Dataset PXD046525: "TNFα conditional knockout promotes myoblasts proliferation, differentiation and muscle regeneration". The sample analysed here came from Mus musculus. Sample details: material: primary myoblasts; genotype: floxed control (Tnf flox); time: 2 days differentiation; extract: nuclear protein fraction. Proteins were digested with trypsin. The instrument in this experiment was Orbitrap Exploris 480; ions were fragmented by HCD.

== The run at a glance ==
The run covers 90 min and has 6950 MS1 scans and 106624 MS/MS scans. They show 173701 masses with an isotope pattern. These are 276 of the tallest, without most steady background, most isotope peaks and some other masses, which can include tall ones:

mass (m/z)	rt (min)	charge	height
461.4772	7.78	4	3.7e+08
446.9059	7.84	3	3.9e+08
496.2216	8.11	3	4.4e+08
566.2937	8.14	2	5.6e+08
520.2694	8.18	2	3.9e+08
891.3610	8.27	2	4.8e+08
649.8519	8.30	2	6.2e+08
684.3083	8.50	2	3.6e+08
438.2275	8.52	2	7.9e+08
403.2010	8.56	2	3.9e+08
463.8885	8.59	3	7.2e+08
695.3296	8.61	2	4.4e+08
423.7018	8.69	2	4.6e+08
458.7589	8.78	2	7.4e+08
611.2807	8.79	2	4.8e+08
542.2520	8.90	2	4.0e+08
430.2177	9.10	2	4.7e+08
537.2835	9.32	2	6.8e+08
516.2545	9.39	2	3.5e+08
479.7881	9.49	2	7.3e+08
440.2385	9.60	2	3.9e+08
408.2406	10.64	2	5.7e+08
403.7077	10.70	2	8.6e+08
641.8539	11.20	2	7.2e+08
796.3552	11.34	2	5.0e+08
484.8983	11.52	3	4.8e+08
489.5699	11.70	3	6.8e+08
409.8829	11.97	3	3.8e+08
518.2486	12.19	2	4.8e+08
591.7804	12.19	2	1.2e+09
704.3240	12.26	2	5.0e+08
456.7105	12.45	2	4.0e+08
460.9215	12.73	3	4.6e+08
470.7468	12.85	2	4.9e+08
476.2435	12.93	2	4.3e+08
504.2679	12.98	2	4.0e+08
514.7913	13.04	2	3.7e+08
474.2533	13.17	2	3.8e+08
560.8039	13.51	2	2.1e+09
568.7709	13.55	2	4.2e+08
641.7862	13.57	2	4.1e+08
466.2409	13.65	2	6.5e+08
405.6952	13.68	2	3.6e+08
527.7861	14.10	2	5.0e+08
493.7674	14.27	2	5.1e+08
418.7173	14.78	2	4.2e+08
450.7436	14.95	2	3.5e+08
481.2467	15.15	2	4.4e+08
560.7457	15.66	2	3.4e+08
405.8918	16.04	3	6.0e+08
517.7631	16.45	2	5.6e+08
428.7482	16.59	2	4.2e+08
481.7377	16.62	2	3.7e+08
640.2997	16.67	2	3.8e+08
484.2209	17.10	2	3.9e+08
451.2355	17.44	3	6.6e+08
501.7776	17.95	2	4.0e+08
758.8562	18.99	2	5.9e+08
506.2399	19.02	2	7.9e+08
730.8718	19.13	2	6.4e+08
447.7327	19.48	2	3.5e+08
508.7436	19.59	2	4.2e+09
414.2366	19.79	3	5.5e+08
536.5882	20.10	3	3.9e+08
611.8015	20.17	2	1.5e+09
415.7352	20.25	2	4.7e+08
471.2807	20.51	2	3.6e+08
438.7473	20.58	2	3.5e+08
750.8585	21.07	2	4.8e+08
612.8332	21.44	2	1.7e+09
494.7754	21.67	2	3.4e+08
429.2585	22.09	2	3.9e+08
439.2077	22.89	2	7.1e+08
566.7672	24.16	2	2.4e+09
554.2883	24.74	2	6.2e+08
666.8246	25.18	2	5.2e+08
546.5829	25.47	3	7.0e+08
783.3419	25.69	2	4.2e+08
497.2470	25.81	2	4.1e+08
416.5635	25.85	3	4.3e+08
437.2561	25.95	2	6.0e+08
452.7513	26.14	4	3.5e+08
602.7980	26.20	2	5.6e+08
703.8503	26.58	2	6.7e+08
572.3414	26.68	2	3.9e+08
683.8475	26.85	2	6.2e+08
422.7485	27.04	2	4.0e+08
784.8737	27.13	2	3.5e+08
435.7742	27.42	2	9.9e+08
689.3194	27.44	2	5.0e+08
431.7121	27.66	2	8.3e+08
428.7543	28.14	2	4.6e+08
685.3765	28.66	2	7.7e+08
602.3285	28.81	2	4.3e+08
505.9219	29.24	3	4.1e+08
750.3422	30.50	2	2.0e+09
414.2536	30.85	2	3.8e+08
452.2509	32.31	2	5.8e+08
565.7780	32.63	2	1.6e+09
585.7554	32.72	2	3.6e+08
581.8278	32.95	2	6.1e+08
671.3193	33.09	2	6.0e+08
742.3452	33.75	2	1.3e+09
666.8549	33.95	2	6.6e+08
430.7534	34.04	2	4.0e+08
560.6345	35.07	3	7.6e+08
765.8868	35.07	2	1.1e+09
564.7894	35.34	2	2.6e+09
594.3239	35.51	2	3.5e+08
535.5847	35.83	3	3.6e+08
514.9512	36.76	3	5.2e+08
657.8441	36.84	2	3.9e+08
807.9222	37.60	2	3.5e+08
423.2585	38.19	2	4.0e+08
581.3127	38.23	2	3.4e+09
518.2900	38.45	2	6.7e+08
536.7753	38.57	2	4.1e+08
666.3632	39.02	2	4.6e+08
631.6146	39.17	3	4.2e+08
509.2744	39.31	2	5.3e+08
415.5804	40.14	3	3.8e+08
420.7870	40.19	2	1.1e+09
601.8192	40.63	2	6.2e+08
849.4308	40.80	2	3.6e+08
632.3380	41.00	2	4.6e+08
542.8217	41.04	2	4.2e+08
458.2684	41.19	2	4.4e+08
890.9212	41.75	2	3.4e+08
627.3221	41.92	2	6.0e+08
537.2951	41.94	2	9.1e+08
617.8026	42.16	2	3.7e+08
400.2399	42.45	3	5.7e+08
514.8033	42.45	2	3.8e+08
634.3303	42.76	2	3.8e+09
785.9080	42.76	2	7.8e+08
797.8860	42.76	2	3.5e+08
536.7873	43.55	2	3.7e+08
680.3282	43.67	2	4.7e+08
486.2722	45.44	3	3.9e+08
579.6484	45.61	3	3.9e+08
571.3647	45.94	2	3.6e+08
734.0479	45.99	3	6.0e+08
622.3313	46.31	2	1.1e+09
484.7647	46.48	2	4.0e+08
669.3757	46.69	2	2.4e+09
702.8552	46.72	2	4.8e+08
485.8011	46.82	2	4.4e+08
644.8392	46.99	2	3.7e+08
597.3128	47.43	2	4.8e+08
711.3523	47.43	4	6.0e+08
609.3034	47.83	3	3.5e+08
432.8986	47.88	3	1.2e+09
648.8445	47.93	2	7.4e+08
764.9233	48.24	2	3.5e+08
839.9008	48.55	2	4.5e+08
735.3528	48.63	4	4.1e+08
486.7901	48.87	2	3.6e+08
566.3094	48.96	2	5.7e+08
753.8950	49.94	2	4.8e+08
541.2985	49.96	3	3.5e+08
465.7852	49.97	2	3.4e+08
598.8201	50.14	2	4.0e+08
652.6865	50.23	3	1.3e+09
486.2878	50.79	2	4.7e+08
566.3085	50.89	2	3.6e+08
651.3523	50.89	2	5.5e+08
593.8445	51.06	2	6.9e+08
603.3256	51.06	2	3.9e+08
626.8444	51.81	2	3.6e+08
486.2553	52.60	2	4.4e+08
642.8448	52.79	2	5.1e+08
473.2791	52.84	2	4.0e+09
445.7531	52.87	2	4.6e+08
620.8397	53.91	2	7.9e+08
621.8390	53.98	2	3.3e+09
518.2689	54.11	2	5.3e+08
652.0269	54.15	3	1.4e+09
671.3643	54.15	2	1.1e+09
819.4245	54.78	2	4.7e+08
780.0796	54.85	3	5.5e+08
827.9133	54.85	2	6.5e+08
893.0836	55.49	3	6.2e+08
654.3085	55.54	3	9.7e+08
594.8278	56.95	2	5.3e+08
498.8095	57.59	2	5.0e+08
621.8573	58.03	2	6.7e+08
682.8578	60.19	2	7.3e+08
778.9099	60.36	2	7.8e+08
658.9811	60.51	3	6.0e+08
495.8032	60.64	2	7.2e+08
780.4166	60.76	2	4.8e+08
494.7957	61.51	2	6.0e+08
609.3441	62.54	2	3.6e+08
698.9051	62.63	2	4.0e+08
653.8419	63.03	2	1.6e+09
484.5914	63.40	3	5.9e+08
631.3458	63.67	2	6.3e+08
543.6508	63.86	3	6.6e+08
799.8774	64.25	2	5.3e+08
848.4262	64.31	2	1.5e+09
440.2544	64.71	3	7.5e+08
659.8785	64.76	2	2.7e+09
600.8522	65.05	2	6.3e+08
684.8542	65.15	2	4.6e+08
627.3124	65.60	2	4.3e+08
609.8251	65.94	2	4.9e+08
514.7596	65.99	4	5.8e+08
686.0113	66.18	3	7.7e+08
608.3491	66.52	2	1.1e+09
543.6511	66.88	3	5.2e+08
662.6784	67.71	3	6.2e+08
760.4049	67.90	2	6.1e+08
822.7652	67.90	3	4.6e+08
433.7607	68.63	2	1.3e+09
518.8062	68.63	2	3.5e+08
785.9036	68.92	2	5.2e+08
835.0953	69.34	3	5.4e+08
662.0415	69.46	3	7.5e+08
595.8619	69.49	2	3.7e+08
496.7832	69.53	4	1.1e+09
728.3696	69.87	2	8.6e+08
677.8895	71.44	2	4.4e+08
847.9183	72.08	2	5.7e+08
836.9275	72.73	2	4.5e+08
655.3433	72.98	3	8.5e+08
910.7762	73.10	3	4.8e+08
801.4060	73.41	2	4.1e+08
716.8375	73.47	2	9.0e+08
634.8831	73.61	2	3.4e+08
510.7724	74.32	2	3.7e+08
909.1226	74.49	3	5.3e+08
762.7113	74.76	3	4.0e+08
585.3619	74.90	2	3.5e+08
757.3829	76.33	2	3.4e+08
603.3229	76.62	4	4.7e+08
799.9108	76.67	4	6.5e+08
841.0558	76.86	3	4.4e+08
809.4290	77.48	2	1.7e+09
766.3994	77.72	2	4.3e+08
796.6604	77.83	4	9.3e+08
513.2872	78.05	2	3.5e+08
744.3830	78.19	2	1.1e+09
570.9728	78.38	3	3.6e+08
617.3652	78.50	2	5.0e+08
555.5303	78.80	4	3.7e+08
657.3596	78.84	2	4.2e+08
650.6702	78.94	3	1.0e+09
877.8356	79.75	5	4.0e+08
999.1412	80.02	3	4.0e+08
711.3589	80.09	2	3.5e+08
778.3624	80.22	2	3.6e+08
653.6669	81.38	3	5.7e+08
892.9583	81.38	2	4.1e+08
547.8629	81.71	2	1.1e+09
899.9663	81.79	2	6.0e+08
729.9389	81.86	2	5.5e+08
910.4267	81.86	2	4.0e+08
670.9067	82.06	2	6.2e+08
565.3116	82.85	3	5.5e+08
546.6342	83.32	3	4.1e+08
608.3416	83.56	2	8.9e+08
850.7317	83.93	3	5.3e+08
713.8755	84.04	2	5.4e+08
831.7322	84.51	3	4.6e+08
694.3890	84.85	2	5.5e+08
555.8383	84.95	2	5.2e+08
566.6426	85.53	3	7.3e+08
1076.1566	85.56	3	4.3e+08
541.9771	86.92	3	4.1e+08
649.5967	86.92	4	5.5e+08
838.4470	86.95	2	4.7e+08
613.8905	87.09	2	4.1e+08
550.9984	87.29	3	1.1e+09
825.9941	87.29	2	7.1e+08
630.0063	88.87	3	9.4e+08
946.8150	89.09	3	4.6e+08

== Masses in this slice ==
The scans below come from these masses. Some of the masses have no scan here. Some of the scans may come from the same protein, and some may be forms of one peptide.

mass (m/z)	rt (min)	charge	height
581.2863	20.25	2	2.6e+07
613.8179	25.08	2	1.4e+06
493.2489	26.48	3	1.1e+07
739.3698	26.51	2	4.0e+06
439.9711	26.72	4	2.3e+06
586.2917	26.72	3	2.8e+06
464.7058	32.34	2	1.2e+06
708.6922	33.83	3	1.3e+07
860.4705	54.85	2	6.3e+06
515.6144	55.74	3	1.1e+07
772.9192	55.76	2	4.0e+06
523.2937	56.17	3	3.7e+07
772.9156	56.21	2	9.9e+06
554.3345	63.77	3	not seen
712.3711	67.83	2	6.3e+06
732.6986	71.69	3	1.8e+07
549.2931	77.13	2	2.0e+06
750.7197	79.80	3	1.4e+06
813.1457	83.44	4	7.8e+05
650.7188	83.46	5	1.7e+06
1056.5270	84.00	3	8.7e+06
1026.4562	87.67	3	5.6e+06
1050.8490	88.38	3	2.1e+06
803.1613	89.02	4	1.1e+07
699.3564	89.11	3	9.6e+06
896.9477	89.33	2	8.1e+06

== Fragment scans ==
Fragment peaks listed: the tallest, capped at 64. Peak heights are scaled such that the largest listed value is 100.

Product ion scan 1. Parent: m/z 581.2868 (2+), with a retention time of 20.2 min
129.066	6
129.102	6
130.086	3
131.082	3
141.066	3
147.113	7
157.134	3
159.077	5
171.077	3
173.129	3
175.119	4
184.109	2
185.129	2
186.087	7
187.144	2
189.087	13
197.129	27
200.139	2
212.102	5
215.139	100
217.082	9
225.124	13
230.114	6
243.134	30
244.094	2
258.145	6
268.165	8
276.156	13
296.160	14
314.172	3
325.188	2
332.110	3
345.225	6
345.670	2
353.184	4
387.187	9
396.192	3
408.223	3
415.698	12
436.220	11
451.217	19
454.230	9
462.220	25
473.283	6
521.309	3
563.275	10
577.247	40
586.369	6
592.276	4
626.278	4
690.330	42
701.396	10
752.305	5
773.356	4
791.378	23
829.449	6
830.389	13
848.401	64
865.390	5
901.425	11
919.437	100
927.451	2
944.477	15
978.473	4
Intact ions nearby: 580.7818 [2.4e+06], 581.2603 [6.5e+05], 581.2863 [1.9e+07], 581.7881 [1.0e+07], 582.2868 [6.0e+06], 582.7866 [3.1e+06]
Peak identities: 129.07 -> internal-AG, 129.10 -> y1-H2O, 130.09 -> y1-NH3, 131.08 -> internal-GT-CO, 141.07 -> internal-GT-H2O, 147.11 -> y1, 157.13 -> internal-LA-CO, 159.08 -> internal-GT, 185.13 -> internal-LA, 212.10 -> internal-AGT-H2O, 215.14 -> a2, 225.12 -> b2-H2O, 230.11 -> internal-AGT, 243.13 -> b2, 258.15 -> y2-H2O, 276.16 -> y2, 296.16 -> b3-H2O, 314.17 -> b3, 345.67 -> y6^2, 353.18 -> b4-H2O, 387.19 -> y3-H2O, 396.19 -> y7^2, 415.70 -> y8-H2O^2, 451.22 -> y9-H2O^2, 454.23 -> b5-H2O, 462.22 -> y4, 577.25 -> y5, 690.33 -> y6, 791.38 -> y7, 830.39 -> y8-H2O, 848.40 -> y8, 901.43 -> y9-H2O, 919.44 -> y9
Candidates:
#1 ELAGTLDGEEK - 0.99
Further peaks fit a co-eluting peptide: SEDQDLQGLR [z=2] - 175.12 -> y1, 217.08 -> b2, 332.11 -> b3, 345.23 -> y3, 473.28 -> y4, 586.37 -> y5, 701.40 -> y6, 829.45 -> y7, 944.48 -> y8

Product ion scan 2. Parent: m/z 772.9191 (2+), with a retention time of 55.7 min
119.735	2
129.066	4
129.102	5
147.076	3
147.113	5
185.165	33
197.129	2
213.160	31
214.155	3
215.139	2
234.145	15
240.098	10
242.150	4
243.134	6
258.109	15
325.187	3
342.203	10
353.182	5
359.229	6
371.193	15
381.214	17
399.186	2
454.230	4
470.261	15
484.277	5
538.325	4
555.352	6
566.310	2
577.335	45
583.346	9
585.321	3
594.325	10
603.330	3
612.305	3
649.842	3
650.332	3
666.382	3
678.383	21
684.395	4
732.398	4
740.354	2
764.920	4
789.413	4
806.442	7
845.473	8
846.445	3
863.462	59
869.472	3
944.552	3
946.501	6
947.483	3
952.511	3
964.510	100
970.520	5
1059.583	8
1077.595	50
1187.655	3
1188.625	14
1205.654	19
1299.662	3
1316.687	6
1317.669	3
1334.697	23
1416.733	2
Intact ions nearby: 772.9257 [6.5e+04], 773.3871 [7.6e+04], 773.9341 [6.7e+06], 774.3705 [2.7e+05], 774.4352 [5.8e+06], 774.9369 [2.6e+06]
Peak identities: 650.33 -> b12^2, 732.40 -> y7, 845.47 -> y8, 944.55 -> y9, 1059.58 -> y10, 1188.63 -> y11, 1299.66 -> b12, 1416.73 -> y13
Candidates:
#1 KDIEDVLSGIQTAR - 0.90

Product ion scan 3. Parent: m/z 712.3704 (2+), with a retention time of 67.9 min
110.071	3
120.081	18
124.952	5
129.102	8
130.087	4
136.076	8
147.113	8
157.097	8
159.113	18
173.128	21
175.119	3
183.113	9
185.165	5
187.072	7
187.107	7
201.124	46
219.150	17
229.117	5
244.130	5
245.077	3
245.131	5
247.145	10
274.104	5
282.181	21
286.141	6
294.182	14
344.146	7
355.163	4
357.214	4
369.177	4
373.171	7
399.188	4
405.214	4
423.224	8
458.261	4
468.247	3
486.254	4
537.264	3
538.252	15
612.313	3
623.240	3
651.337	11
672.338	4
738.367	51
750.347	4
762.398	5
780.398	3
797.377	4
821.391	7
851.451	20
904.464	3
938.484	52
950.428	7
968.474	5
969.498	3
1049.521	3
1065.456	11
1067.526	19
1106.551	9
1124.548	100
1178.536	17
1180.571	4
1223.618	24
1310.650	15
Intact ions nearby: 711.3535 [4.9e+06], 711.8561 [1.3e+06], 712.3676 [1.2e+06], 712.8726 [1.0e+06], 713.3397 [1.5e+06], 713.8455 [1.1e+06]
Peak identities: 120.08 -> F immonium, 129.10 -> y1-H2O, 130.09 -> y1-NH3, 147.11 -> y1, 157.10 -> internal-VG, 159.11 -> internal-SV-CO, 173.13 -> a2, 183.11 -> b2-H2O, 187.07 -> internal-GE, 187.11 -> internal-SV, 201.12 -> b2, 229.12 -> internal-LD, 244.13 -> internal-SVG, 245.08 -> internal-DE, 274.10 -> internal-GES, 282.18 -> b3-H2O, 286.14 -> internal-VGE, 294.18 -> y2, 357.21 -> b4, 373.17 -> internal-SVGE, 405.21 -> y3-H2O, 423.22 -> y3, 458.26 -> a5, 468.25 -> b5-H2O, 486.25 -> b5, 538.25 -> y4, 612.31 -> y11^2, 651.34 -> y5, 738.37 -> y6, 851.45 -> y7, 938.48 -> y8, 1049.52 -> y9-H2O, 1067.53 -> y9, 1124.55 -> y10, 1223.62 -> y11, 1310.65 -> y12
Candidates:
#1 LSVGESISLDEFK - 0.99

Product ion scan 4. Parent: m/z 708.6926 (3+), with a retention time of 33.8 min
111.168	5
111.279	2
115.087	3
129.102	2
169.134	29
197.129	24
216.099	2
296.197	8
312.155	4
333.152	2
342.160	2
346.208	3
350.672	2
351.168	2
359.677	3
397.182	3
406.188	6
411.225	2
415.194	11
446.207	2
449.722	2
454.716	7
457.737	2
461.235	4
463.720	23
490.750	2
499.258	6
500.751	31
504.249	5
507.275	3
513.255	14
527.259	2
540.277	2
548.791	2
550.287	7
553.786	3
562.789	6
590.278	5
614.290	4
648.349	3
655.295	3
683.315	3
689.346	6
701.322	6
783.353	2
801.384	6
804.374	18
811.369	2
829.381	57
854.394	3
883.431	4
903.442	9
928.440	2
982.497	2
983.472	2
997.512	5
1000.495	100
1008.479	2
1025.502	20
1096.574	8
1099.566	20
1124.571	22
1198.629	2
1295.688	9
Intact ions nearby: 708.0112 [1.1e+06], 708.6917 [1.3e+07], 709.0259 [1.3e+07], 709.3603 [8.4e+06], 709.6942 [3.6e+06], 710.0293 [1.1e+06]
Peak identities: 129.10 -> y1-H2O, 169.13 -> internal-PV-CO, 197.13 -> internal-PV, 216.10 -> internal-SQ, 296.20 -> internal-PVV, 312.16 -> internal-PVD, 342.16 -> b7-H2O^2, 346.21 -> y3, 351.17 -> b7^2, 406.19 -> b8-H2O^2, 411.23 -> internal-VPVD, 415.19 -> b8^2, 454.72 -> b9-H2O^2, 461.24 -> y4, 463.72 -> b9^2, 500.75 -> y9^2, 504.25 -> b10-H2O^2, 513.26 -> b10^2, 527.26 -> b5, 550.29 -> y10^2, 553.79 -> b11-H2O^2, 562.79 -> b11^2, 590.28 -> y5, 614.29 -> b6, 648.35 -> y12^2, 655.30 -> internal-PVDVED, 683.32 -> b7-H2O, 689.35 -> y6, 701.32 -> b7, 801.38 -> a8, 804.37 -> y7, 811.37 -> b8-H2O, 829.38 -> b8, 903.44 -> y8, 983.47 -> y9-NH3, 997.51 -> a10, 1000.50 -> y9, 1008.48 -> b10-NH3, 1025.50 -> b10, 1096.57 -> a11, 1099.57 -> y10, 1124.57 -> b11, 1198.63 -> y11, 1295.69 -> y12
Candidates:
#1 GREPSSSQPVVPVDVEDQAK - 0.99

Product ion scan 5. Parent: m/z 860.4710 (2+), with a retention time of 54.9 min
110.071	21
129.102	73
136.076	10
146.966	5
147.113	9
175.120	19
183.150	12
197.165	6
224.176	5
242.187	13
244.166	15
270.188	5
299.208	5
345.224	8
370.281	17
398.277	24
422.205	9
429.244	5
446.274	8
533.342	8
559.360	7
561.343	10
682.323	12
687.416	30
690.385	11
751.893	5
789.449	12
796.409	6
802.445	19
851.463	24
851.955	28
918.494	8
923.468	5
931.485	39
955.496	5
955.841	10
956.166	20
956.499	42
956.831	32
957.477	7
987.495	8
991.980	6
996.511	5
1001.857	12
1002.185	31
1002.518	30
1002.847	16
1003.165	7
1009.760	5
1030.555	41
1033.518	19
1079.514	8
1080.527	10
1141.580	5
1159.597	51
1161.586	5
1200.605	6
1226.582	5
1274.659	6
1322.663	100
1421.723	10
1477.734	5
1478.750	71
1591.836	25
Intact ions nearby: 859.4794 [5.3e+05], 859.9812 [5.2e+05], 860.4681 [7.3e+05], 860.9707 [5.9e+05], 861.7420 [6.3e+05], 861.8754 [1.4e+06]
Peak identities: 136.08 -> Y immonium, 175.12 -> y1, 224.18 -> b2-H2O, 242.19 -> b2, 299.21 -> b3, 345.22 -> y3, 370.28 -> a4, 398.28 -> b4, 429.24 -> y4-NH3, 446.27 -> y4, 533.34 -> a5, 559.36 -> y5, 561.34 -> b5, 687.42 -> y6, 690.39 -> b6, 789.45 -> b7, 802.45 -> y7, 851.46 -> p-H2O^2, 851.96 -> p-NH3^2, 918.49 -> b8, 931.49 -> y8, 1030.56 -> y9, 1033.52 -> b9, 1141.58 -> y10-H2O, 1159.60 -> y10, 1161.59 -> b10, 1274.66 -> b11, 1322.66 -> y11, 1421.72 -> y12, 1478.75 -> y13, 1591.84 -> y14
Candidates:
#1 KLGVYEVEDQLTAVR - 0.99

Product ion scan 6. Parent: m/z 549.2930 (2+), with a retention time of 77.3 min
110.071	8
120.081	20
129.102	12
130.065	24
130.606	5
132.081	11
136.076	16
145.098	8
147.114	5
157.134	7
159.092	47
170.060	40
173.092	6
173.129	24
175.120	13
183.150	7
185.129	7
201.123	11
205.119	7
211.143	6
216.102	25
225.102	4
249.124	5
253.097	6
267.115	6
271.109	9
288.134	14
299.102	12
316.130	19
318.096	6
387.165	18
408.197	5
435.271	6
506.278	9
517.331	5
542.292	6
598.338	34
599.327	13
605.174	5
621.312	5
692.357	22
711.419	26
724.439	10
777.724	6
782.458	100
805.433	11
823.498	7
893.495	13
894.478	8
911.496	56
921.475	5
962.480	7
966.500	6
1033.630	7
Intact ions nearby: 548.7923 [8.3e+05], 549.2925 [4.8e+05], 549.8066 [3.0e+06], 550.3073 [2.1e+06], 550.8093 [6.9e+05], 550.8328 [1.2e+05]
Peak identities: 120.08 -> F immonium, 136.08 -> Y immonium, 157.13 -> internal-AI-CO, 159.09 -> W immonium, 175.12 -> y1, 185.13 -> internal-AI, 288.13 -> a2, 316.13 -> b2, 387.17 -> b3, 435.27 -> y3, 598.34 -> y4, 711.42 -> y5, 782.46 -> y6, 893.50 -> y7-H2O, 894.48 -> y7-NH3, 911.50 -> y7
Candidates:
#1 WEAIYIFR - 0.99

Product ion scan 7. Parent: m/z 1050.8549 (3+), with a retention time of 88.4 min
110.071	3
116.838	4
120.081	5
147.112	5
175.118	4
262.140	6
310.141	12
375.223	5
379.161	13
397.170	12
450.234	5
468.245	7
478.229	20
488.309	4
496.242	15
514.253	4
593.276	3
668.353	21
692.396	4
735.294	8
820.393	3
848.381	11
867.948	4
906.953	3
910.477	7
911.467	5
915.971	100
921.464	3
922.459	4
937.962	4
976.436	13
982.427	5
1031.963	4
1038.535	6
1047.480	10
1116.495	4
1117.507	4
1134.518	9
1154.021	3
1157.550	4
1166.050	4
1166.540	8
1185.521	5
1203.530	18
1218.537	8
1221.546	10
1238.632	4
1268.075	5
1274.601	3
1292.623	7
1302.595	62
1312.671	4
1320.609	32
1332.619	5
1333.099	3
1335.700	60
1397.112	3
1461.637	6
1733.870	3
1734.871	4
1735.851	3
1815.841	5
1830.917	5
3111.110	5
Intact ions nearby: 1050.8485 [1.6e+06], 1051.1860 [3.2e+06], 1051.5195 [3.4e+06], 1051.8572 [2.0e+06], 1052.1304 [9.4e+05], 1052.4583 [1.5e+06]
Peak identities: 110.07 -> H immonium, 120.08 -> F immonium, 147.11 -> y1, 262.14 -> y2, 310.14 -> internal-PPD, 375.22 -> y3, 397.17 -> internal-PPDS, 488.31 -> y4, 496.24 -> internal-PPDSV, 668.35 -> y12^2, 692.40 -> y6, 735.29 -> b6, 848.38 -> b7, 906.95 -> y17-H2O^2, 910.48 -> y8, 915.97 -> y17^2, 976.44 -> b8, 1038.54 -> y9, 1047.48 -> b9, 1116.50 -> b10-H2O, 1117.51 -> b10-H2O 13C, 1134.52 -> b10, 1203.53 -> b11-H2O, 1221.55 -> b11, 1238.63 -> y11, 1302.60 -> b12-H2O, 1320.61 -> b12, 1335.70 -> y12, 1733.87 -> y16, 1734.87 -> y16 13C, 1815.84 -> b17, 1830.92 -> y17
Candidates:
#1 (-17.03)-QDEIEHLQASSVPPDSVPSLQSMGFLLDK - 0.99

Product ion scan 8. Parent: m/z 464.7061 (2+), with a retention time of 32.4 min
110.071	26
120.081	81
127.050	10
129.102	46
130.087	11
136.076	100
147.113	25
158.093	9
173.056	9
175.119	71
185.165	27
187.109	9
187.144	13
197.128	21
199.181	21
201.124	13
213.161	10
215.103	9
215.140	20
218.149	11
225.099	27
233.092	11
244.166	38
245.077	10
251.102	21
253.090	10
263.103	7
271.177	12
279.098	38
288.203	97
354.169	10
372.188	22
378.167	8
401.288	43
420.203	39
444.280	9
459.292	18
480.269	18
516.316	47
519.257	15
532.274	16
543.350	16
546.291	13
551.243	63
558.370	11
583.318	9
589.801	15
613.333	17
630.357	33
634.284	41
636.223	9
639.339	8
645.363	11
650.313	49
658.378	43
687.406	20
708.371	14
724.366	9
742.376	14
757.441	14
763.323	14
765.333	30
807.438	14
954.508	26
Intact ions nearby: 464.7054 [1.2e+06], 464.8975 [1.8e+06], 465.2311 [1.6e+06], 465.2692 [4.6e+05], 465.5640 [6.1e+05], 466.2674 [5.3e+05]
Peak identities: 136.08 -> Y immonium, 158.09 -> y1-NH3, 175.12 -> y1, 251.10 -> a2, 279.10 -> b2, 378.17 -> b3, 420.20 -> y4, 551.24 -> y5, 650.31 -> y6, 765.33 -> y7
Candidates:
#1 YDVMGMGR - 0.99
Further peaks fit a co-eluting peptide: KQDFDENDILR [z=3] - 288.20 -> y2, 372.19 -> b3, 401.29 -> y3, 516.32 -> y4, 519.26 -> b4, 630.36 -> y5, 634.28 -> b5, 763.32 -> b6

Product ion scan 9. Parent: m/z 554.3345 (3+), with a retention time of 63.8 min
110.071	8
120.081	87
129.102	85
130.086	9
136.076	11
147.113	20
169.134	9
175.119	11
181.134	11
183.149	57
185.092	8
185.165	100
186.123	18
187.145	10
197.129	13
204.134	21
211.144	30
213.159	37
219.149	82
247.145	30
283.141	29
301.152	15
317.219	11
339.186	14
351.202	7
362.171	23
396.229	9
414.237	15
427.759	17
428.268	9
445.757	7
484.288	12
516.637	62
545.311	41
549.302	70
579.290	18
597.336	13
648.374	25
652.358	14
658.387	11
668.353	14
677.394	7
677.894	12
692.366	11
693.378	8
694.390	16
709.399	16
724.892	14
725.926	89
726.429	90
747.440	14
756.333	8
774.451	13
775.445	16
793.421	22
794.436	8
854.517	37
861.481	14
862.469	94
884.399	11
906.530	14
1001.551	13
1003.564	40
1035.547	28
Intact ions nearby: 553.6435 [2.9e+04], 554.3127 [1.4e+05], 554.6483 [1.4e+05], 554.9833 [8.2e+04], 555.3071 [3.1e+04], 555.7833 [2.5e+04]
Peak identities: 129.10 -> y1-H2O, 130.09 -> y1-NH3, 147.11 -> y1, 183.15 -> a2, 186.12 -> y2-H2O, 204.13 -> y2, 211.14 -> b2, 317.22 -> y3, 427.76 -> y8^2, 484.29 -> y14^3, 516.64 -> y15^3, 545.31 -> y5, 597.34 -> internal-PSLGNK, 677.39 -> y13^2, 677.89 -> y13^2 13C, 725.93 -> y14^2, 726.43 -> y14^2 13C, 774.45 -> y15^2, 854.52 -> y8
Candidates:
#1 LPPSLGNKPVLPMIGK - 0.99

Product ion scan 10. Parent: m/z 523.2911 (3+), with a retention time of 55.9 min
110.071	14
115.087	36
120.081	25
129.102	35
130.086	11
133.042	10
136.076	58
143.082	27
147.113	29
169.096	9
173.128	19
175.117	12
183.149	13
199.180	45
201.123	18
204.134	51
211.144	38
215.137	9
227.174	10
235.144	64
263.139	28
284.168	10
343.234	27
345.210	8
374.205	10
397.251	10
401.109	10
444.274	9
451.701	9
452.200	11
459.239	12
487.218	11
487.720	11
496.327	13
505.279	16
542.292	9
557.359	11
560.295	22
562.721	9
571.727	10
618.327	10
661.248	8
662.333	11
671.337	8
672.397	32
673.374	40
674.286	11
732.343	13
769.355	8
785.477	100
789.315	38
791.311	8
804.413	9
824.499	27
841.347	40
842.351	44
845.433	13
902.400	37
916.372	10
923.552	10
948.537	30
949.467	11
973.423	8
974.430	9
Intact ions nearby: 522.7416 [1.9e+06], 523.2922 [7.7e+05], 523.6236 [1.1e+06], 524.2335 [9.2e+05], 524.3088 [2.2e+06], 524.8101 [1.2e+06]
Peak identities: 110.07 -> H immonium, 129.10 -> y1-H2O, 130.09 -> y1-NH3, 133.04 -> C(cam) immonium, 147.11 -> y1, 199.18 -> a2, 227.17 -> b2, 284.17 -> y2, 397.25 -> y3, 496.33 -> y4, 542.29 -> y9^2, 662.33 -> y11-H2O^2, 671.34 -> y11^2, 824.50 -> y7, 923.55 -> y8
Candidates:
#1 LIEEC(+57.02)VSQIVLHK - 0.99

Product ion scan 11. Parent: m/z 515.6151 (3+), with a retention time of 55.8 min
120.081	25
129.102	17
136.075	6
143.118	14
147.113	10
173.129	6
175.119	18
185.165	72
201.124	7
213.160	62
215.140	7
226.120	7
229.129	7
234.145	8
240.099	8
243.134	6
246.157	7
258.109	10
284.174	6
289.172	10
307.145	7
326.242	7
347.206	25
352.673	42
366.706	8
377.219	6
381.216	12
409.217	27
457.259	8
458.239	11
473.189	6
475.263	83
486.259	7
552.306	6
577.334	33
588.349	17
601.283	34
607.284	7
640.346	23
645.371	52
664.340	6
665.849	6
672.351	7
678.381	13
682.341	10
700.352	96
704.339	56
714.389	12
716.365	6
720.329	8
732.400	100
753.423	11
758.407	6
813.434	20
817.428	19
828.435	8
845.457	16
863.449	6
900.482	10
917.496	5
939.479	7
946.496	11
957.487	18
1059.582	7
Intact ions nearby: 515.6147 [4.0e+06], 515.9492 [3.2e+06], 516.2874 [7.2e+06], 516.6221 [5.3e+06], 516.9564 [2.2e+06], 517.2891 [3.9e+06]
Peak identities: 173.13 -> internal-LS-CO, 175.12 -> y1, 185.17 -> internal-VL-CO, 201.12 -> internal-LS, 213.16 -> internal-VL, 215.14 -> internal-IE-CO, 226.12 -> b2-H2O, 229.13 -> y2-NH3, 243.13 -> internal-IE, 246.16 -> y2, 347.21 -> y3, 366.71 -> y7^2, 457.26 -> y4-H2O, 458.24 -> y4-NH3, 473.19 -> internal-DIED, 475.26 -> y4, 486.26 -> b4, 588.35 -> y5, 601.28 -> b5, 645.37 -> y6, 682.34 -> b6-H2O, 700.35 -> b6, 714.39 -> y7-H2O, 732.40 -> y7, 813.43 -> b7, 900.48 -> b8, 939.48 -> b9-H2O, 957.49 -> b9, 1059.58 -> y10
Candidates:
#1 KDIEDVLSGIQTAR - 0.99

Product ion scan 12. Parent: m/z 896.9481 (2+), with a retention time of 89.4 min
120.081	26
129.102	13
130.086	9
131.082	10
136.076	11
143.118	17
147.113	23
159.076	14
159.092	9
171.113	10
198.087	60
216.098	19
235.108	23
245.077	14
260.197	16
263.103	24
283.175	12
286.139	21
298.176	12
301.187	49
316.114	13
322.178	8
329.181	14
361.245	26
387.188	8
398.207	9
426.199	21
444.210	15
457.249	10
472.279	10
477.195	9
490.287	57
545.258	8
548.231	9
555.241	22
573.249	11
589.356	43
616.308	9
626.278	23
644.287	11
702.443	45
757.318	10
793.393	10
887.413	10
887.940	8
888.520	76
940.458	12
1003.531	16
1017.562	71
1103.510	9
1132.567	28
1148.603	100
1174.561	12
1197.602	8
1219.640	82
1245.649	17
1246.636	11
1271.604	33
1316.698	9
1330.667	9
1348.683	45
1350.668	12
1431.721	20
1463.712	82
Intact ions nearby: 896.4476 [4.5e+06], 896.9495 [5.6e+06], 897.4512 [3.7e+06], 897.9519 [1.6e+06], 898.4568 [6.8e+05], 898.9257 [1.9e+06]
Peak identities: 120.08 -> F immonium, 129.10 -> y1-H2O, 130.09 -> y1-NH3, 147.11 -> y1, 235.11 -> a2, 260.20 -> y2, 263.10 -> b2, 286.14 -> internal-VDA, 477.20 -> b4, 548.23 -> b5, 887.94 -> p-H2O^2, 1003.53 -> y9, 1132.57 -> y10, 1245.65 -> y11, 1316.70 -> y12, 1431.72 -> y13
Candidates:
#1 DFVDALEDSLEEVALK - 0.99
Further peaks fit a co-eluting peptide: GTGLDEAMEWLVETLK [z=2] - 159.08 -> b2, 216.10 -> b3, 329.18 -> b4, 361.25 -> y3, 444.21 -> b5, 490.29 -> y4, 573.25 -> b6, 589.36 -> y5, 644.29 -> b7, 702.44 -> y6, 888.52 -> y7, 1017.56 -> y8, 1148.60 -> y9, 1219.64 -> y10, 1348.68 -> y11, 1463.71 -> y12

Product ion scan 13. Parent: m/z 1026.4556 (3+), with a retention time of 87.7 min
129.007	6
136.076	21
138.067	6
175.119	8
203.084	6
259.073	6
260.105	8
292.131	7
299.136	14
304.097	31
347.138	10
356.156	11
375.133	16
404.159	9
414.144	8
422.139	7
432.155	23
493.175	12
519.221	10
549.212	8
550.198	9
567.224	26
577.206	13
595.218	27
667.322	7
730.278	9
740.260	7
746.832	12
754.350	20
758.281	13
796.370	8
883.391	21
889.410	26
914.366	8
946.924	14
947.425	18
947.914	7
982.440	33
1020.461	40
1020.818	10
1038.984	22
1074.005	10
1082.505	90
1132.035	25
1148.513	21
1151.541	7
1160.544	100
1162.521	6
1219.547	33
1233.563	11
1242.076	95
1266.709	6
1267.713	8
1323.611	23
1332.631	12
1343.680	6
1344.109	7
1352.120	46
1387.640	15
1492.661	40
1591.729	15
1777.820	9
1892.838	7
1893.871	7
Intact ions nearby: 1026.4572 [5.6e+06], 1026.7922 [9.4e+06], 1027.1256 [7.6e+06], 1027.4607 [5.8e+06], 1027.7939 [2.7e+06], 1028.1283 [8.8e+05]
Peak identities: 136.08 -> Y immonium, 175.12 -> y1, 203.08 -> internal-MA, 260.11 -> internal-VC(+57.02), 292.13 -> internal-AGY, 304.10 -> b3, 347.14 -> a4, 375.13 -> b4, 404.16 -> a5, 414.14 -> b5-H2O, 432.16 -> b5, 567.22 -> a6, 577.21 -> b6-H2O, 595.22 -> b6, 667.32 -> y5, 746.83 -> y12^2, 754.35 -> y6, 758.28 -> b7, 796.37 -> y13^2, 883.39 -> y7, 889.41 -> y14^2, 914.37 -> b9, 946.92 -> y15^2, 947.43 -> y15^2 13C, 982.44 -> y16^2, 1020.46 -> y8, 1038.98 -> y17^2, 1082.51 -> y18^2, 1132.04 -> y19^2, 1148.51 -> y9, 1151.54 -> y20-H2O^2, 1160.54 -> y20^2, 1162.52 -> b21^2, 1219.55 -> y10, 1233.56 -> y21-NH3^2, 1242.08 -> y21^2, 1323.61 -> y22^2, 1332.63 -> y11, 1352.12 -> y23^2, 1387.64 -> y24^2, 1492.66 -> y12, 1591.73 -> y13, 1777.82 -> y14, 1892.84 -> y15
Candidates:
#1 N(+0.98)GMAGYYGVSLADWVC(+57.02)LAQHESNYNTR - 0.98

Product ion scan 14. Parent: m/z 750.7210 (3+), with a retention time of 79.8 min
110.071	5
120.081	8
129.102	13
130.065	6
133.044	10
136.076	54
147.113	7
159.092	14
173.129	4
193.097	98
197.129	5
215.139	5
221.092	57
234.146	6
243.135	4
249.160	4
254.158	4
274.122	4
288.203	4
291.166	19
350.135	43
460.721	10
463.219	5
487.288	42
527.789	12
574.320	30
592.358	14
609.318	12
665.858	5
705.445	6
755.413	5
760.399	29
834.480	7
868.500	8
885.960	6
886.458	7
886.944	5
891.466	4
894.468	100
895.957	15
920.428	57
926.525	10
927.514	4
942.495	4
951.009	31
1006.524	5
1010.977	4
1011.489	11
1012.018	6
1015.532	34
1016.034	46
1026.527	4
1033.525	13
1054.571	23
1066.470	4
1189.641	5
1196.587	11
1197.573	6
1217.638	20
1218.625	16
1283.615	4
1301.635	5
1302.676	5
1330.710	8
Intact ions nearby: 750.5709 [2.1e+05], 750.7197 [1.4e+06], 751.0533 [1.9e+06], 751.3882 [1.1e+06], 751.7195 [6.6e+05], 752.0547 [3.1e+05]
Peak identities: 129.10 -> y1-H2O, 133.04 -> C(cam) immonium, 136.08 -> Y immonium, 147.11 -> y1, 159.09 -> W immonium, 193.10 -> a2, 197.13 -> internal-PV, 215.14 -> internal-EL-CO, 221.09 -> b2, 234.15 -> y2, 243.14 -> internal-EL, 274.12 -> internal-LC(+57.02), 291.17 -> y3, 350.14 -> b3, 460.72 -> y8^2, 463.22 -> b4, 487.29 -> y5, 527.79 -> b9^2, 574.32 -> y6, 592.36 -> internal-PRPIQ, 609.32 -> b10^2, 665.86 -> b11^2, 760.40 -> y7, 885.96 -> y15-NH3^2, 886.46 -> y15-NH3^2 13C, 894.47 -> y15^2, 920.43 -> y8, 942.50 -> y16-NH3^2, 951.01 -> y16^2, 1006.52 -> y17-H2O^2, 1015.53 -> y17^2, 1016.03 -> y17^2 13C, 1033.53 -> y9, 1054.57 -> b9, 1189.64 -> a10, 1196.59 -> y10, 1217.64 -> b10, 1330.71 -> b11
Candidates:
#1 GYELPRPIQYLC(+57.02)WSPVGSK - 0.99

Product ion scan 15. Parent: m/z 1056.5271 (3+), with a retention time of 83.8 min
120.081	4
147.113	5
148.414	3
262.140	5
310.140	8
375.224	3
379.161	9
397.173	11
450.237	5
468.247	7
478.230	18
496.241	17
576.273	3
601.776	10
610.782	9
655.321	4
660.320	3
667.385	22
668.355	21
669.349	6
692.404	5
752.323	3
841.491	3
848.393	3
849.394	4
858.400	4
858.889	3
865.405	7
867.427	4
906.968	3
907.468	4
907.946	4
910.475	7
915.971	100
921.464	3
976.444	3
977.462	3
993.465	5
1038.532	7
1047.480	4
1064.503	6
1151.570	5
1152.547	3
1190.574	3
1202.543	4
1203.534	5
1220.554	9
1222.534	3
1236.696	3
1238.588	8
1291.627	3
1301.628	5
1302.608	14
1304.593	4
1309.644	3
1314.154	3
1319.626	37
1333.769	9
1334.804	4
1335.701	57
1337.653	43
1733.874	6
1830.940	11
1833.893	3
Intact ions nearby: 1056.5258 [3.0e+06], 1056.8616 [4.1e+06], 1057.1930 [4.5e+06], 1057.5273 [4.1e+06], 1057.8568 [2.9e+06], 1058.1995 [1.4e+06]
Compared with scan 7, the neutral mass is about 17.02 Da heavier. Recurring here: that scan's y6, y8, y9, y12, y12^2, y16, y17 and y17^2. Moved by the same mass: scan 7's b6 to 752.32, b7 to 865.41, b8 to 993.47, b9 to 1064.50, b12 to 1337.65.
Peak identities: 120.08 -> F immonium, 147.11 -> y1, 262.14 -> y2, 310.14 -> internal-PPD, 375.22 -> y3, 397.17 -> internal-PPDS, 496.24 -> internal-PPDSV, 576.27 -> b10^2, 610.78 -> b11-H2O^2, 660.32 -> b12-H2O^2, 668.36 -> y12^2, 692.40 -> y6, 752.32 -> b6, 848.39 -> b7-NH3, 858.40 -> b16-H2O^2, 858.89 -> b16-NH3^2, 865.41 -> b7, 906.97 -> y17-H2O^2, 907.47 -> y17-NH3^2, 907.95 -> b17-H2O^2, 910.48 -> y8, 915.97 -> y17^2, 976.44 -> b8-NH3, 993.47 -> b8, 1038.53 -> y9, 1047.48 -> b9-NH3, 1064.50 -> b9, 1220.55 -> b11-H2O, 1309.64 -> a12, 1319.63 -> b12-H2O, 1335.70 -> y12, 1337.65 -> b12, 1733.87 -> y16, 1830.94 -> y17
Candidates:
#1 QDEIEHLQASSVPPDSVPSLQSMGFLLDK - 0.99

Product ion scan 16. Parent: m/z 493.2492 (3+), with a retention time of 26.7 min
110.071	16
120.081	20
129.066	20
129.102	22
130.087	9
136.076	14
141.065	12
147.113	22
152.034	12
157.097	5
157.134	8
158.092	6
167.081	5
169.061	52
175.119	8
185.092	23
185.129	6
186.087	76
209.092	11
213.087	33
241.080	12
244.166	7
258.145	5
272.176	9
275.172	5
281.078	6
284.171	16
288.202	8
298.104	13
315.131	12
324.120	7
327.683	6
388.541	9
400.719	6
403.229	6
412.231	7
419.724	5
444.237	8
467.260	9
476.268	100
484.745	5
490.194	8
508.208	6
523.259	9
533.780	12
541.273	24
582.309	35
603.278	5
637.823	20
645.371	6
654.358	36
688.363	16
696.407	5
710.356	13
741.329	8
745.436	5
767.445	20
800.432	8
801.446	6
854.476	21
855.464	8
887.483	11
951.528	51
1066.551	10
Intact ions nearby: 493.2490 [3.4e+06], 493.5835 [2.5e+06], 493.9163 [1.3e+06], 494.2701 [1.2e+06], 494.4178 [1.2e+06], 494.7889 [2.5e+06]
Peak identities: 110.07 -> H immonium, 129.10 -> y1-H2O, 130.09 -> y1-NH3, 147.11 -> y1, 157.10 -> internal-PS-CO, 158.09 -> a2, 167.08 -> internal-PS-H2O, 169.06 -> b2-NH3, 185.09 -> internal-PS, 186.09 -> b2, 213.09 -> internal-PD, 284.17 -> y2, 298.10 -> b3-NH3, 315.13 -> b3, 327.68 -> y5^2, 388.54 -> y10^3, 412.23 -> y3, 467.26 -> y8-H2O^2, 476.27 -> y8^2, 523.26 -> y4-H2O, 533.78 -> y9^2, 541.27 -> y4, 582.31 -> y10^2, 637.82 -> y11-H2O^2, 654.36 -> y5, 767.45 -> y6, 854.48 -> y7, 951.53 -> y8, 1066.55 -> y9
Candidates:
#1 GQEPDPSLLEQHK - 0.99

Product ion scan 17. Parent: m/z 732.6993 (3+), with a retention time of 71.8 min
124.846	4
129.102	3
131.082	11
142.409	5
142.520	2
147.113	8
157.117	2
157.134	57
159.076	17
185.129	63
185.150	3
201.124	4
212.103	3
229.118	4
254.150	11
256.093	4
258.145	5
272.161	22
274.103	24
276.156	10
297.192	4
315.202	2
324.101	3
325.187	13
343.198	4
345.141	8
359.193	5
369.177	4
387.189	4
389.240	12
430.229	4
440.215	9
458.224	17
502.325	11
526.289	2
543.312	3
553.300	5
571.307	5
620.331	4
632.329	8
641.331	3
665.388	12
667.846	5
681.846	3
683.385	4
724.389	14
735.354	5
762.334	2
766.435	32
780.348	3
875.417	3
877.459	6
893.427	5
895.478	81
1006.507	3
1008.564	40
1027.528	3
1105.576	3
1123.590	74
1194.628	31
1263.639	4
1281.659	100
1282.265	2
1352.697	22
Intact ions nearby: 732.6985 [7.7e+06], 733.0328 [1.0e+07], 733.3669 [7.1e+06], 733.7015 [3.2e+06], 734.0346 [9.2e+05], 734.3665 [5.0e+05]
Peak identities: nothing assigned
Candidates: no peptide assigned
Part of the spectrum fits: LASADIETYLLEK [z=2] - 147.11 -> y1, 185.13 -> b2, 272.16 -> b3, 276.16 -> y2, 343.20 -> b4, 389.24 -> y3, 458.22 -> b5, 502.33 -> y4, 571.31 -> b6, 665.39 -> y5, 766.44 -> y6, 895.48 -> y7, 1008.56 -> y8, 1123.59 -> y9, 1194.63 -> y10, 1281.66 -> y11, 1352.70 -> y12

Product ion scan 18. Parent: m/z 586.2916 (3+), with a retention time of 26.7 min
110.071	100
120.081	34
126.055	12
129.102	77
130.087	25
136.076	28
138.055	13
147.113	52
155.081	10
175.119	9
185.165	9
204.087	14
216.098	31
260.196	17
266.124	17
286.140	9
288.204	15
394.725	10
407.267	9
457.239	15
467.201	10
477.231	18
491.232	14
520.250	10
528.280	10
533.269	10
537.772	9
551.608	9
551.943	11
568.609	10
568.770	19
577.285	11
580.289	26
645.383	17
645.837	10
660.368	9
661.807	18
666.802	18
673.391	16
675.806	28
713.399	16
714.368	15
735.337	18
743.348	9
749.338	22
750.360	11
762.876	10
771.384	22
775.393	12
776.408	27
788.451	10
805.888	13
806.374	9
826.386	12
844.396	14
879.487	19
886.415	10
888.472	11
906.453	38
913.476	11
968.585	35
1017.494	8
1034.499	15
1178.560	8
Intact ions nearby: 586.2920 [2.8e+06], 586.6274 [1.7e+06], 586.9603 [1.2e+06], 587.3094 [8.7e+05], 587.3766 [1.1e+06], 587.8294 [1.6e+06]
Peak identities: 110.07 -> H immonium, 120.08 -> F immonium, 129.10 -> y1-H2O, 130.09 -> y1-NH3, 136.08 -> Y immonium, 147.11 -> y1, 216.10 -> b2, 260.20 -> y2, 407.27 -> y3, 457.24 -> y7^2, 467.20 -> b4, 491.23 -> b8^2, 580.29 -> b5, 645.38 -> y5, 645.84 -> y10^2, 666.80 -> b11-H2O^2, 675.81 -> b11^2, 714.37 -> y11^2, 743.35 -> b6, 749.34 -> b12^2, 762.88 -> y12-NH3^2, 771.38 -> y12^2, 776.41 -> y6, 805.89 -> b13^2, 826.39 -> b7-H2O, 844.40 -> b7, 913.48 -> y7
Candidates:
#1 SQNHLYTHMTHFLK - 0.99

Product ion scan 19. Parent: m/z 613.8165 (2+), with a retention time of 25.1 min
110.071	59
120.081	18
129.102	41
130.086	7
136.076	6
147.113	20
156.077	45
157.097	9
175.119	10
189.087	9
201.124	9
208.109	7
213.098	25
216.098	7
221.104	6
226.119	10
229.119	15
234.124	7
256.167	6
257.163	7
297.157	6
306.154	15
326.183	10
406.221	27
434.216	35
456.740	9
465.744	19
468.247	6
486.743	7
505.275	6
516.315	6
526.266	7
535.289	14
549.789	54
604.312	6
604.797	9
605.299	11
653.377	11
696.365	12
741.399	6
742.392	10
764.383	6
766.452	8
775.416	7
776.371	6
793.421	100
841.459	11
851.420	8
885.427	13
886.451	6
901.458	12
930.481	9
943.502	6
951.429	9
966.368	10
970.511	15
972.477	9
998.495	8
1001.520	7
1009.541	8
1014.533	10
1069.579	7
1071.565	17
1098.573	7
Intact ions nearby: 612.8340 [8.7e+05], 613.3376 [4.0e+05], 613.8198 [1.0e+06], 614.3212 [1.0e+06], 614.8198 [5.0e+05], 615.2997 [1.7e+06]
Peak identities: 110.07 -> H immonium, 156.08 -> y1, 208.11 -> b3-H2O, 213.10 -> y2, 226.12 -> b3, 297.16 -> b4, 306.15 -> internal-PAH, 326.18 -> y3, 406.22 -> a5, 434.22 -> b5, 456.74 -> y9-H2O^2, 465.74 -> y9^2, 468.25 -> internal-PGLAE, 526.27 -> y5, 549.79 -> y11^2, 605.30 -> p-NH3^2, 696.37 -> y7, 775.42 -> y8-H2O, 793.42 -> y8, 901.46 -> b10, 930.48 -> y9, 1001.52 -> y10, 1014.53 -> b11, 1071.57 -> b12, 1098.57 -> y11
Candidates:
#1 GAPAHPGLAELGH - 0.99

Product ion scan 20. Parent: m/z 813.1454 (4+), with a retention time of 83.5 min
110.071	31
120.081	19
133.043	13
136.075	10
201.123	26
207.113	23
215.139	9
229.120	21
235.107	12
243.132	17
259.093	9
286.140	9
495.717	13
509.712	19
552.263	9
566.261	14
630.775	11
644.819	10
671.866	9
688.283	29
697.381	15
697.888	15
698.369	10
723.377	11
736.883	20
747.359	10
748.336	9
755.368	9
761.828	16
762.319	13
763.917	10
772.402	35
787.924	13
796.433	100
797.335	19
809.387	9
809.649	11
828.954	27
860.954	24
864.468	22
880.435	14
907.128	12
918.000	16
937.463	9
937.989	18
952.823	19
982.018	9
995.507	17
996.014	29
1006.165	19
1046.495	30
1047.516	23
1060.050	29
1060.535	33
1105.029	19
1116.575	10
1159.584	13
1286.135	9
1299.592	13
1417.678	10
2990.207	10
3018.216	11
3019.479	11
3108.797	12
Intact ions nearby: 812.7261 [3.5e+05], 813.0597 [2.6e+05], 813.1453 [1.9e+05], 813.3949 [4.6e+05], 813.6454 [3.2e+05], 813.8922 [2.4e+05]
Peak identities: 110.07 -> H immonium, 120.08 -> F immonium, 133.04 -> C(cam) immonium, 207.11 -> a2, 235.11 -> b2, 509.71 -> b8^2, 566.26 -> b9^2, 630.78 -> b10^2, 688.28 -> b11^2, 736.88 -> y12^2, 761.83 -> b12^2, 772.40 -> y13^2, 797.34 -> b13^2, 828.95 -> y14^2, 864.47 -> y15^2, 937.99 -> y16^2, 995.51 -> y17^2, 996.01 -> y17^2 13C, 1060.05 -> y18^2, 1116.58 -> y19^2, 1286.14 -> y22^2
Candidates:
#1 SFC(+57.02)HFTTHLEDFAIAMQMFSLAHRPVR - 0.90

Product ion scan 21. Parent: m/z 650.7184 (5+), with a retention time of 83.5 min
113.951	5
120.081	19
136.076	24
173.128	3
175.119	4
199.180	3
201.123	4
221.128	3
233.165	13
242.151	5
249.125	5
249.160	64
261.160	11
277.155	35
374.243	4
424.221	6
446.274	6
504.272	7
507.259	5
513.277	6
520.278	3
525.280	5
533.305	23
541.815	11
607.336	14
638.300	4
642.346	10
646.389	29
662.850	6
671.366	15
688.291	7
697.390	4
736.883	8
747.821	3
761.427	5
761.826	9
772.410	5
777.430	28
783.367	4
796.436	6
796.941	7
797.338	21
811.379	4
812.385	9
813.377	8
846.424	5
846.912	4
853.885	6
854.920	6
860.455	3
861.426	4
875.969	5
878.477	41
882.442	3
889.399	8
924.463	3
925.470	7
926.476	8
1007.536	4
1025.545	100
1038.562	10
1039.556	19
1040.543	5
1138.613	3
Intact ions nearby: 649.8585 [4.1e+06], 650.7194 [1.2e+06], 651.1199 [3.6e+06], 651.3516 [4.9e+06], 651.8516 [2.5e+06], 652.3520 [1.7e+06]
The same neutral mass as scan 20, at another charge and at about the same time. Recurring here: scan 20's b11^2, b12^2, b13^2, y12^2 and y13^2.
Peak identities: 120.08 -> F immonium, 175.12 -> y1, 533.31 -> y9-NH3^2, 541.82 -> y9^2, 607.34 -> y10^2, 662.85 -> y11-NH3^2, 671.37 -> y11^2, 688.29 -> b11^2, 736.88 -> y12^2, 761.83 -> b12^2, 772.41 -> y13^2, 797.34 -> b13^2, 853.89 -> b14^2, 889.40 -> b15^2
Candidates:
#1 SFC(+57.02)HFTTHLEDFAIAMQMFSLAHRPVR - 0.90
Further peaks fit a co-eluting peptide: YIFTMLSSLAR [z=2] - 277.16 -> b2, 424.22 -> b3, 446.27 -> y4, 646.39 -> y6, 777.43 -> y7, 878.48 -> y8, 1025.55 -> y9

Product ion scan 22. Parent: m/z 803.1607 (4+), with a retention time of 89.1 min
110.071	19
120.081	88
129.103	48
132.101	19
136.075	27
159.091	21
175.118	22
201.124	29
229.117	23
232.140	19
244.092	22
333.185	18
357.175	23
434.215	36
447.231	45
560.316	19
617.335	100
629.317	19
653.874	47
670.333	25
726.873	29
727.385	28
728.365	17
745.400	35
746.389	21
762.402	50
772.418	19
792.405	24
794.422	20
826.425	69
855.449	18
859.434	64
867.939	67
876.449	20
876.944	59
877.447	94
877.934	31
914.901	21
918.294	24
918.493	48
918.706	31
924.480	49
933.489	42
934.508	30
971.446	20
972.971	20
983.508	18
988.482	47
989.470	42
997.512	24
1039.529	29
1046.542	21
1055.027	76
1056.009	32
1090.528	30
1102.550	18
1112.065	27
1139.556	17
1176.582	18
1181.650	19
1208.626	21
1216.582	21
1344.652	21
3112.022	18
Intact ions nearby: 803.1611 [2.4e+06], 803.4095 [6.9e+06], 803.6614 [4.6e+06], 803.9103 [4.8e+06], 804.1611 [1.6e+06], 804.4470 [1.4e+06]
Peak identities: 110.07 -> H immonium, 175.12 -> y1, 201.12 -> internal-DL-CO, 229.12 -> internal-DL, 232.14 -> y2, 244.09 -> internal-QD, 333.19 -> y3, 357.18 -> internal-LQD, 434.22 -> b5, 447.23 -> y4, 560.32 -> y5, 617.34 -> y6, 670.33 -> b14^2, 726.87 -> b15^2, 727.39 -> y7-H2O, 728.37 -> y7-NH3, 745.40 -> y7, 762.40 -> b16^2, 772.42 -> b9, 826.43 -> b17^2, 859.43 -> y8, 867.94 -> b18-H2O^2, 876.94 -> b18^2, 877.45 -> b18^2 13C, 924.48 -> b19-H2O^2, 933.49 -> b19^2, 971.45 -> y9-NH3, 988.48 -> y9, 997.51 -> b20^2, 1055.03 -> b21^2, 1102.55 -> b22-H2O^2, 1208.63 -> b13, 1216.58 -> y11, 1344.65 -> y12
Candidates:
#1 GAPAHPGLAELGHMLAQTLQDLENQGINTGR - 0.99

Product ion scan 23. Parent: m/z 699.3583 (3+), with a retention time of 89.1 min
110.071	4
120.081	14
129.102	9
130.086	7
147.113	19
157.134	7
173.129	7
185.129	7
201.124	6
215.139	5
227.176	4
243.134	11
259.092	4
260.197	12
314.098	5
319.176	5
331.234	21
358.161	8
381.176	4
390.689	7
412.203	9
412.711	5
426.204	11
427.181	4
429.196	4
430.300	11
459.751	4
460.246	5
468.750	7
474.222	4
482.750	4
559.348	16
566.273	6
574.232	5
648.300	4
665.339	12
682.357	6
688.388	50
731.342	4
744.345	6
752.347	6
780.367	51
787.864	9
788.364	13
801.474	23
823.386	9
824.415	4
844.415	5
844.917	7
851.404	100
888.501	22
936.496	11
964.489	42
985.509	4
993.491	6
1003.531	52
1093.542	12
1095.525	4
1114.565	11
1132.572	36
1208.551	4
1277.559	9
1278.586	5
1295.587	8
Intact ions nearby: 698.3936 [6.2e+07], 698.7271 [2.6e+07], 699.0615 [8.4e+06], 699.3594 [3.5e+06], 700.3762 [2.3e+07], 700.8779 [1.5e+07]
Relative to scan 12, this peptide measures about 303.17 Da heavier. The peaks in common include that scan's y1, y2, y9 and y10. Shifted by that mass: that scan's b2 to 566.27 (b4 here), b4 to 780.37 (b6 here), b5 to 851.40 (b7 here).
Peak identities: 120.08 -> F immonium, 129.10 -> y1-H2O, 130.09 -> y1-NH3, 147.11 -> y1, 157.13 -> internal-AL-CO, 173.13 -> internal-SL-CO, 185.13 -> internal-AL, 201.12 -> internal-SL, 215.14 -> internal-LE-CO, 243.13 -> internal-LE, 259.09 -> internal-EE, 260.20 -> y2, 331.23 -> y3, 358.16 -> internal-LED, 390.69 -> b6^2, 426.20 -> b7^2, 429.20 -> internal-DALE, 430.30 -> y4, 482.75 -> b8^2, 559.35 -> y5, 566.27 -> b4, 648.30 -> b11^2, 665.34 -> b5, 688.39 -> y6, 780.37 -> b6, 801.47 -> y7, 851.40 -> b7, 888.50 -> y8, 936.50 -> a8, 964.49 -> b8, 985.51 -> y9-H2O, 1003.53 -> y9, 1093.54 -> b9, 1114.57 -> y10-H2O, 1132.57 -> y10, 1208.55 -> b10, 1295.59 -> b11
Candidates:
#1 FRDFVDALEDSLEEVALK - 0.99

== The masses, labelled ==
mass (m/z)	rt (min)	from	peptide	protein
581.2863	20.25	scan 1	ELAGTLDGEEK	Pbxip1
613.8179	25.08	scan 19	GAPAHPGLAELGH	Pbxip1
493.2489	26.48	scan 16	GQEPDPSLLEQHK	Pbxip1
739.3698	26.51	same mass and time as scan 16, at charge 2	GQEPDPSLLEQHK	Pbxip1
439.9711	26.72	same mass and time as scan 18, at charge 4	SQNHLYTHMTHFLK	Fap
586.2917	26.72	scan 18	SQNHLYTHMTHFLK	Fap
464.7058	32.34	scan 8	YDVMGMGR	Gpatch8
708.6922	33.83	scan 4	GREPSSSQPVVPVDVEDQAK	Pbxip1
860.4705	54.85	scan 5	KLGVYEVEDQLTAVR	Fap
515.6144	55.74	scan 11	KDIEDVLSGIQTAR	Micu2
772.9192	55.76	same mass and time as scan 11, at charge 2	KDIEDVLSGIQTAR	Micu2
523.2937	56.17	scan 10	LIEEC(+57.02)VSQIVLHK	Diaph1
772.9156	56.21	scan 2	KDIEDVLSGIQTAR	Micu2
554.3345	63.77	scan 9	LPPSLGNKPVLPMIGK	Gpatch8
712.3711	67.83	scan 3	LSVGESISLDEFK	Micu2
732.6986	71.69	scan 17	not assigned	-
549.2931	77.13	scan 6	WEAIYIFR	Fap
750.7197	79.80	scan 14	GYELPRPIQYLC(+57.02)WSPVGSK	Fap
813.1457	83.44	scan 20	SFC(+57.02)HFTTHLEDFAIAMQMFSLAHRPVR	Micu2
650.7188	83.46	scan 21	SFC(+57.02)HFTTHLEDFAIAMQMFSLAHRPVR	Micu2
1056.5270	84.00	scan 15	QDEIEHLQASSVPPDSVPSLQSMGFLLDK	Pbxip1
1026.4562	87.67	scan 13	N(+0.98)GMAGYYGVSLADWVC(+57.02)LAQHESNYNTR	Lyz2
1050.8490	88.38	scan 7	(-17.03)-QDEIEHLQASSVPPDSVPSLQSMGFLLDK	Pbxip1
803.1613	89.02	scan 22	GAPAHPGLAELGHMLAQTLQDLENQGINTGR	Pbxip1
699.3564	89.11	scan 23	FRDFVDALEDSLEEVALK	Pbxip1
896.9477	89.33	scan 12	DFVDALEDSLEEVALK	Pbxip1

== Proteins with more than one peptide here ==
- Scans 1, 4, 7, 12, 15, 16, 19, 22 and 23: 8 peptides of Pre-B-cell leukemia transcription factor-interacting protein 1 (Pbxip1, Q3TVI8). These scans cover residues 51-61, 160-179, 246-274, 373-385, 422-452 and 652-669 of its 727 residues.
- Scans 2, 3, 11, 20 and 21: 3 peptides of Calcium uptake protein 2, mitochondrial (Micu2, Q8CD10). These scans cover residues 127-140 and 304-343 of its 432 residues.
- Scans 5, 6, 14 and 18: 4 peptides of Prolyl endopeptidase FAP (Fap, P97321). These scans cover residues 143-161, 395-402, 591-605 and 741-754 of its 761 residues.
- Scans 8 and 9: 2 peptides of G patch domain-containing protein 8 (Gpatch8, A2A6A1). These scans cover residues 76-83 and 1139-1154 of its 1505 residues.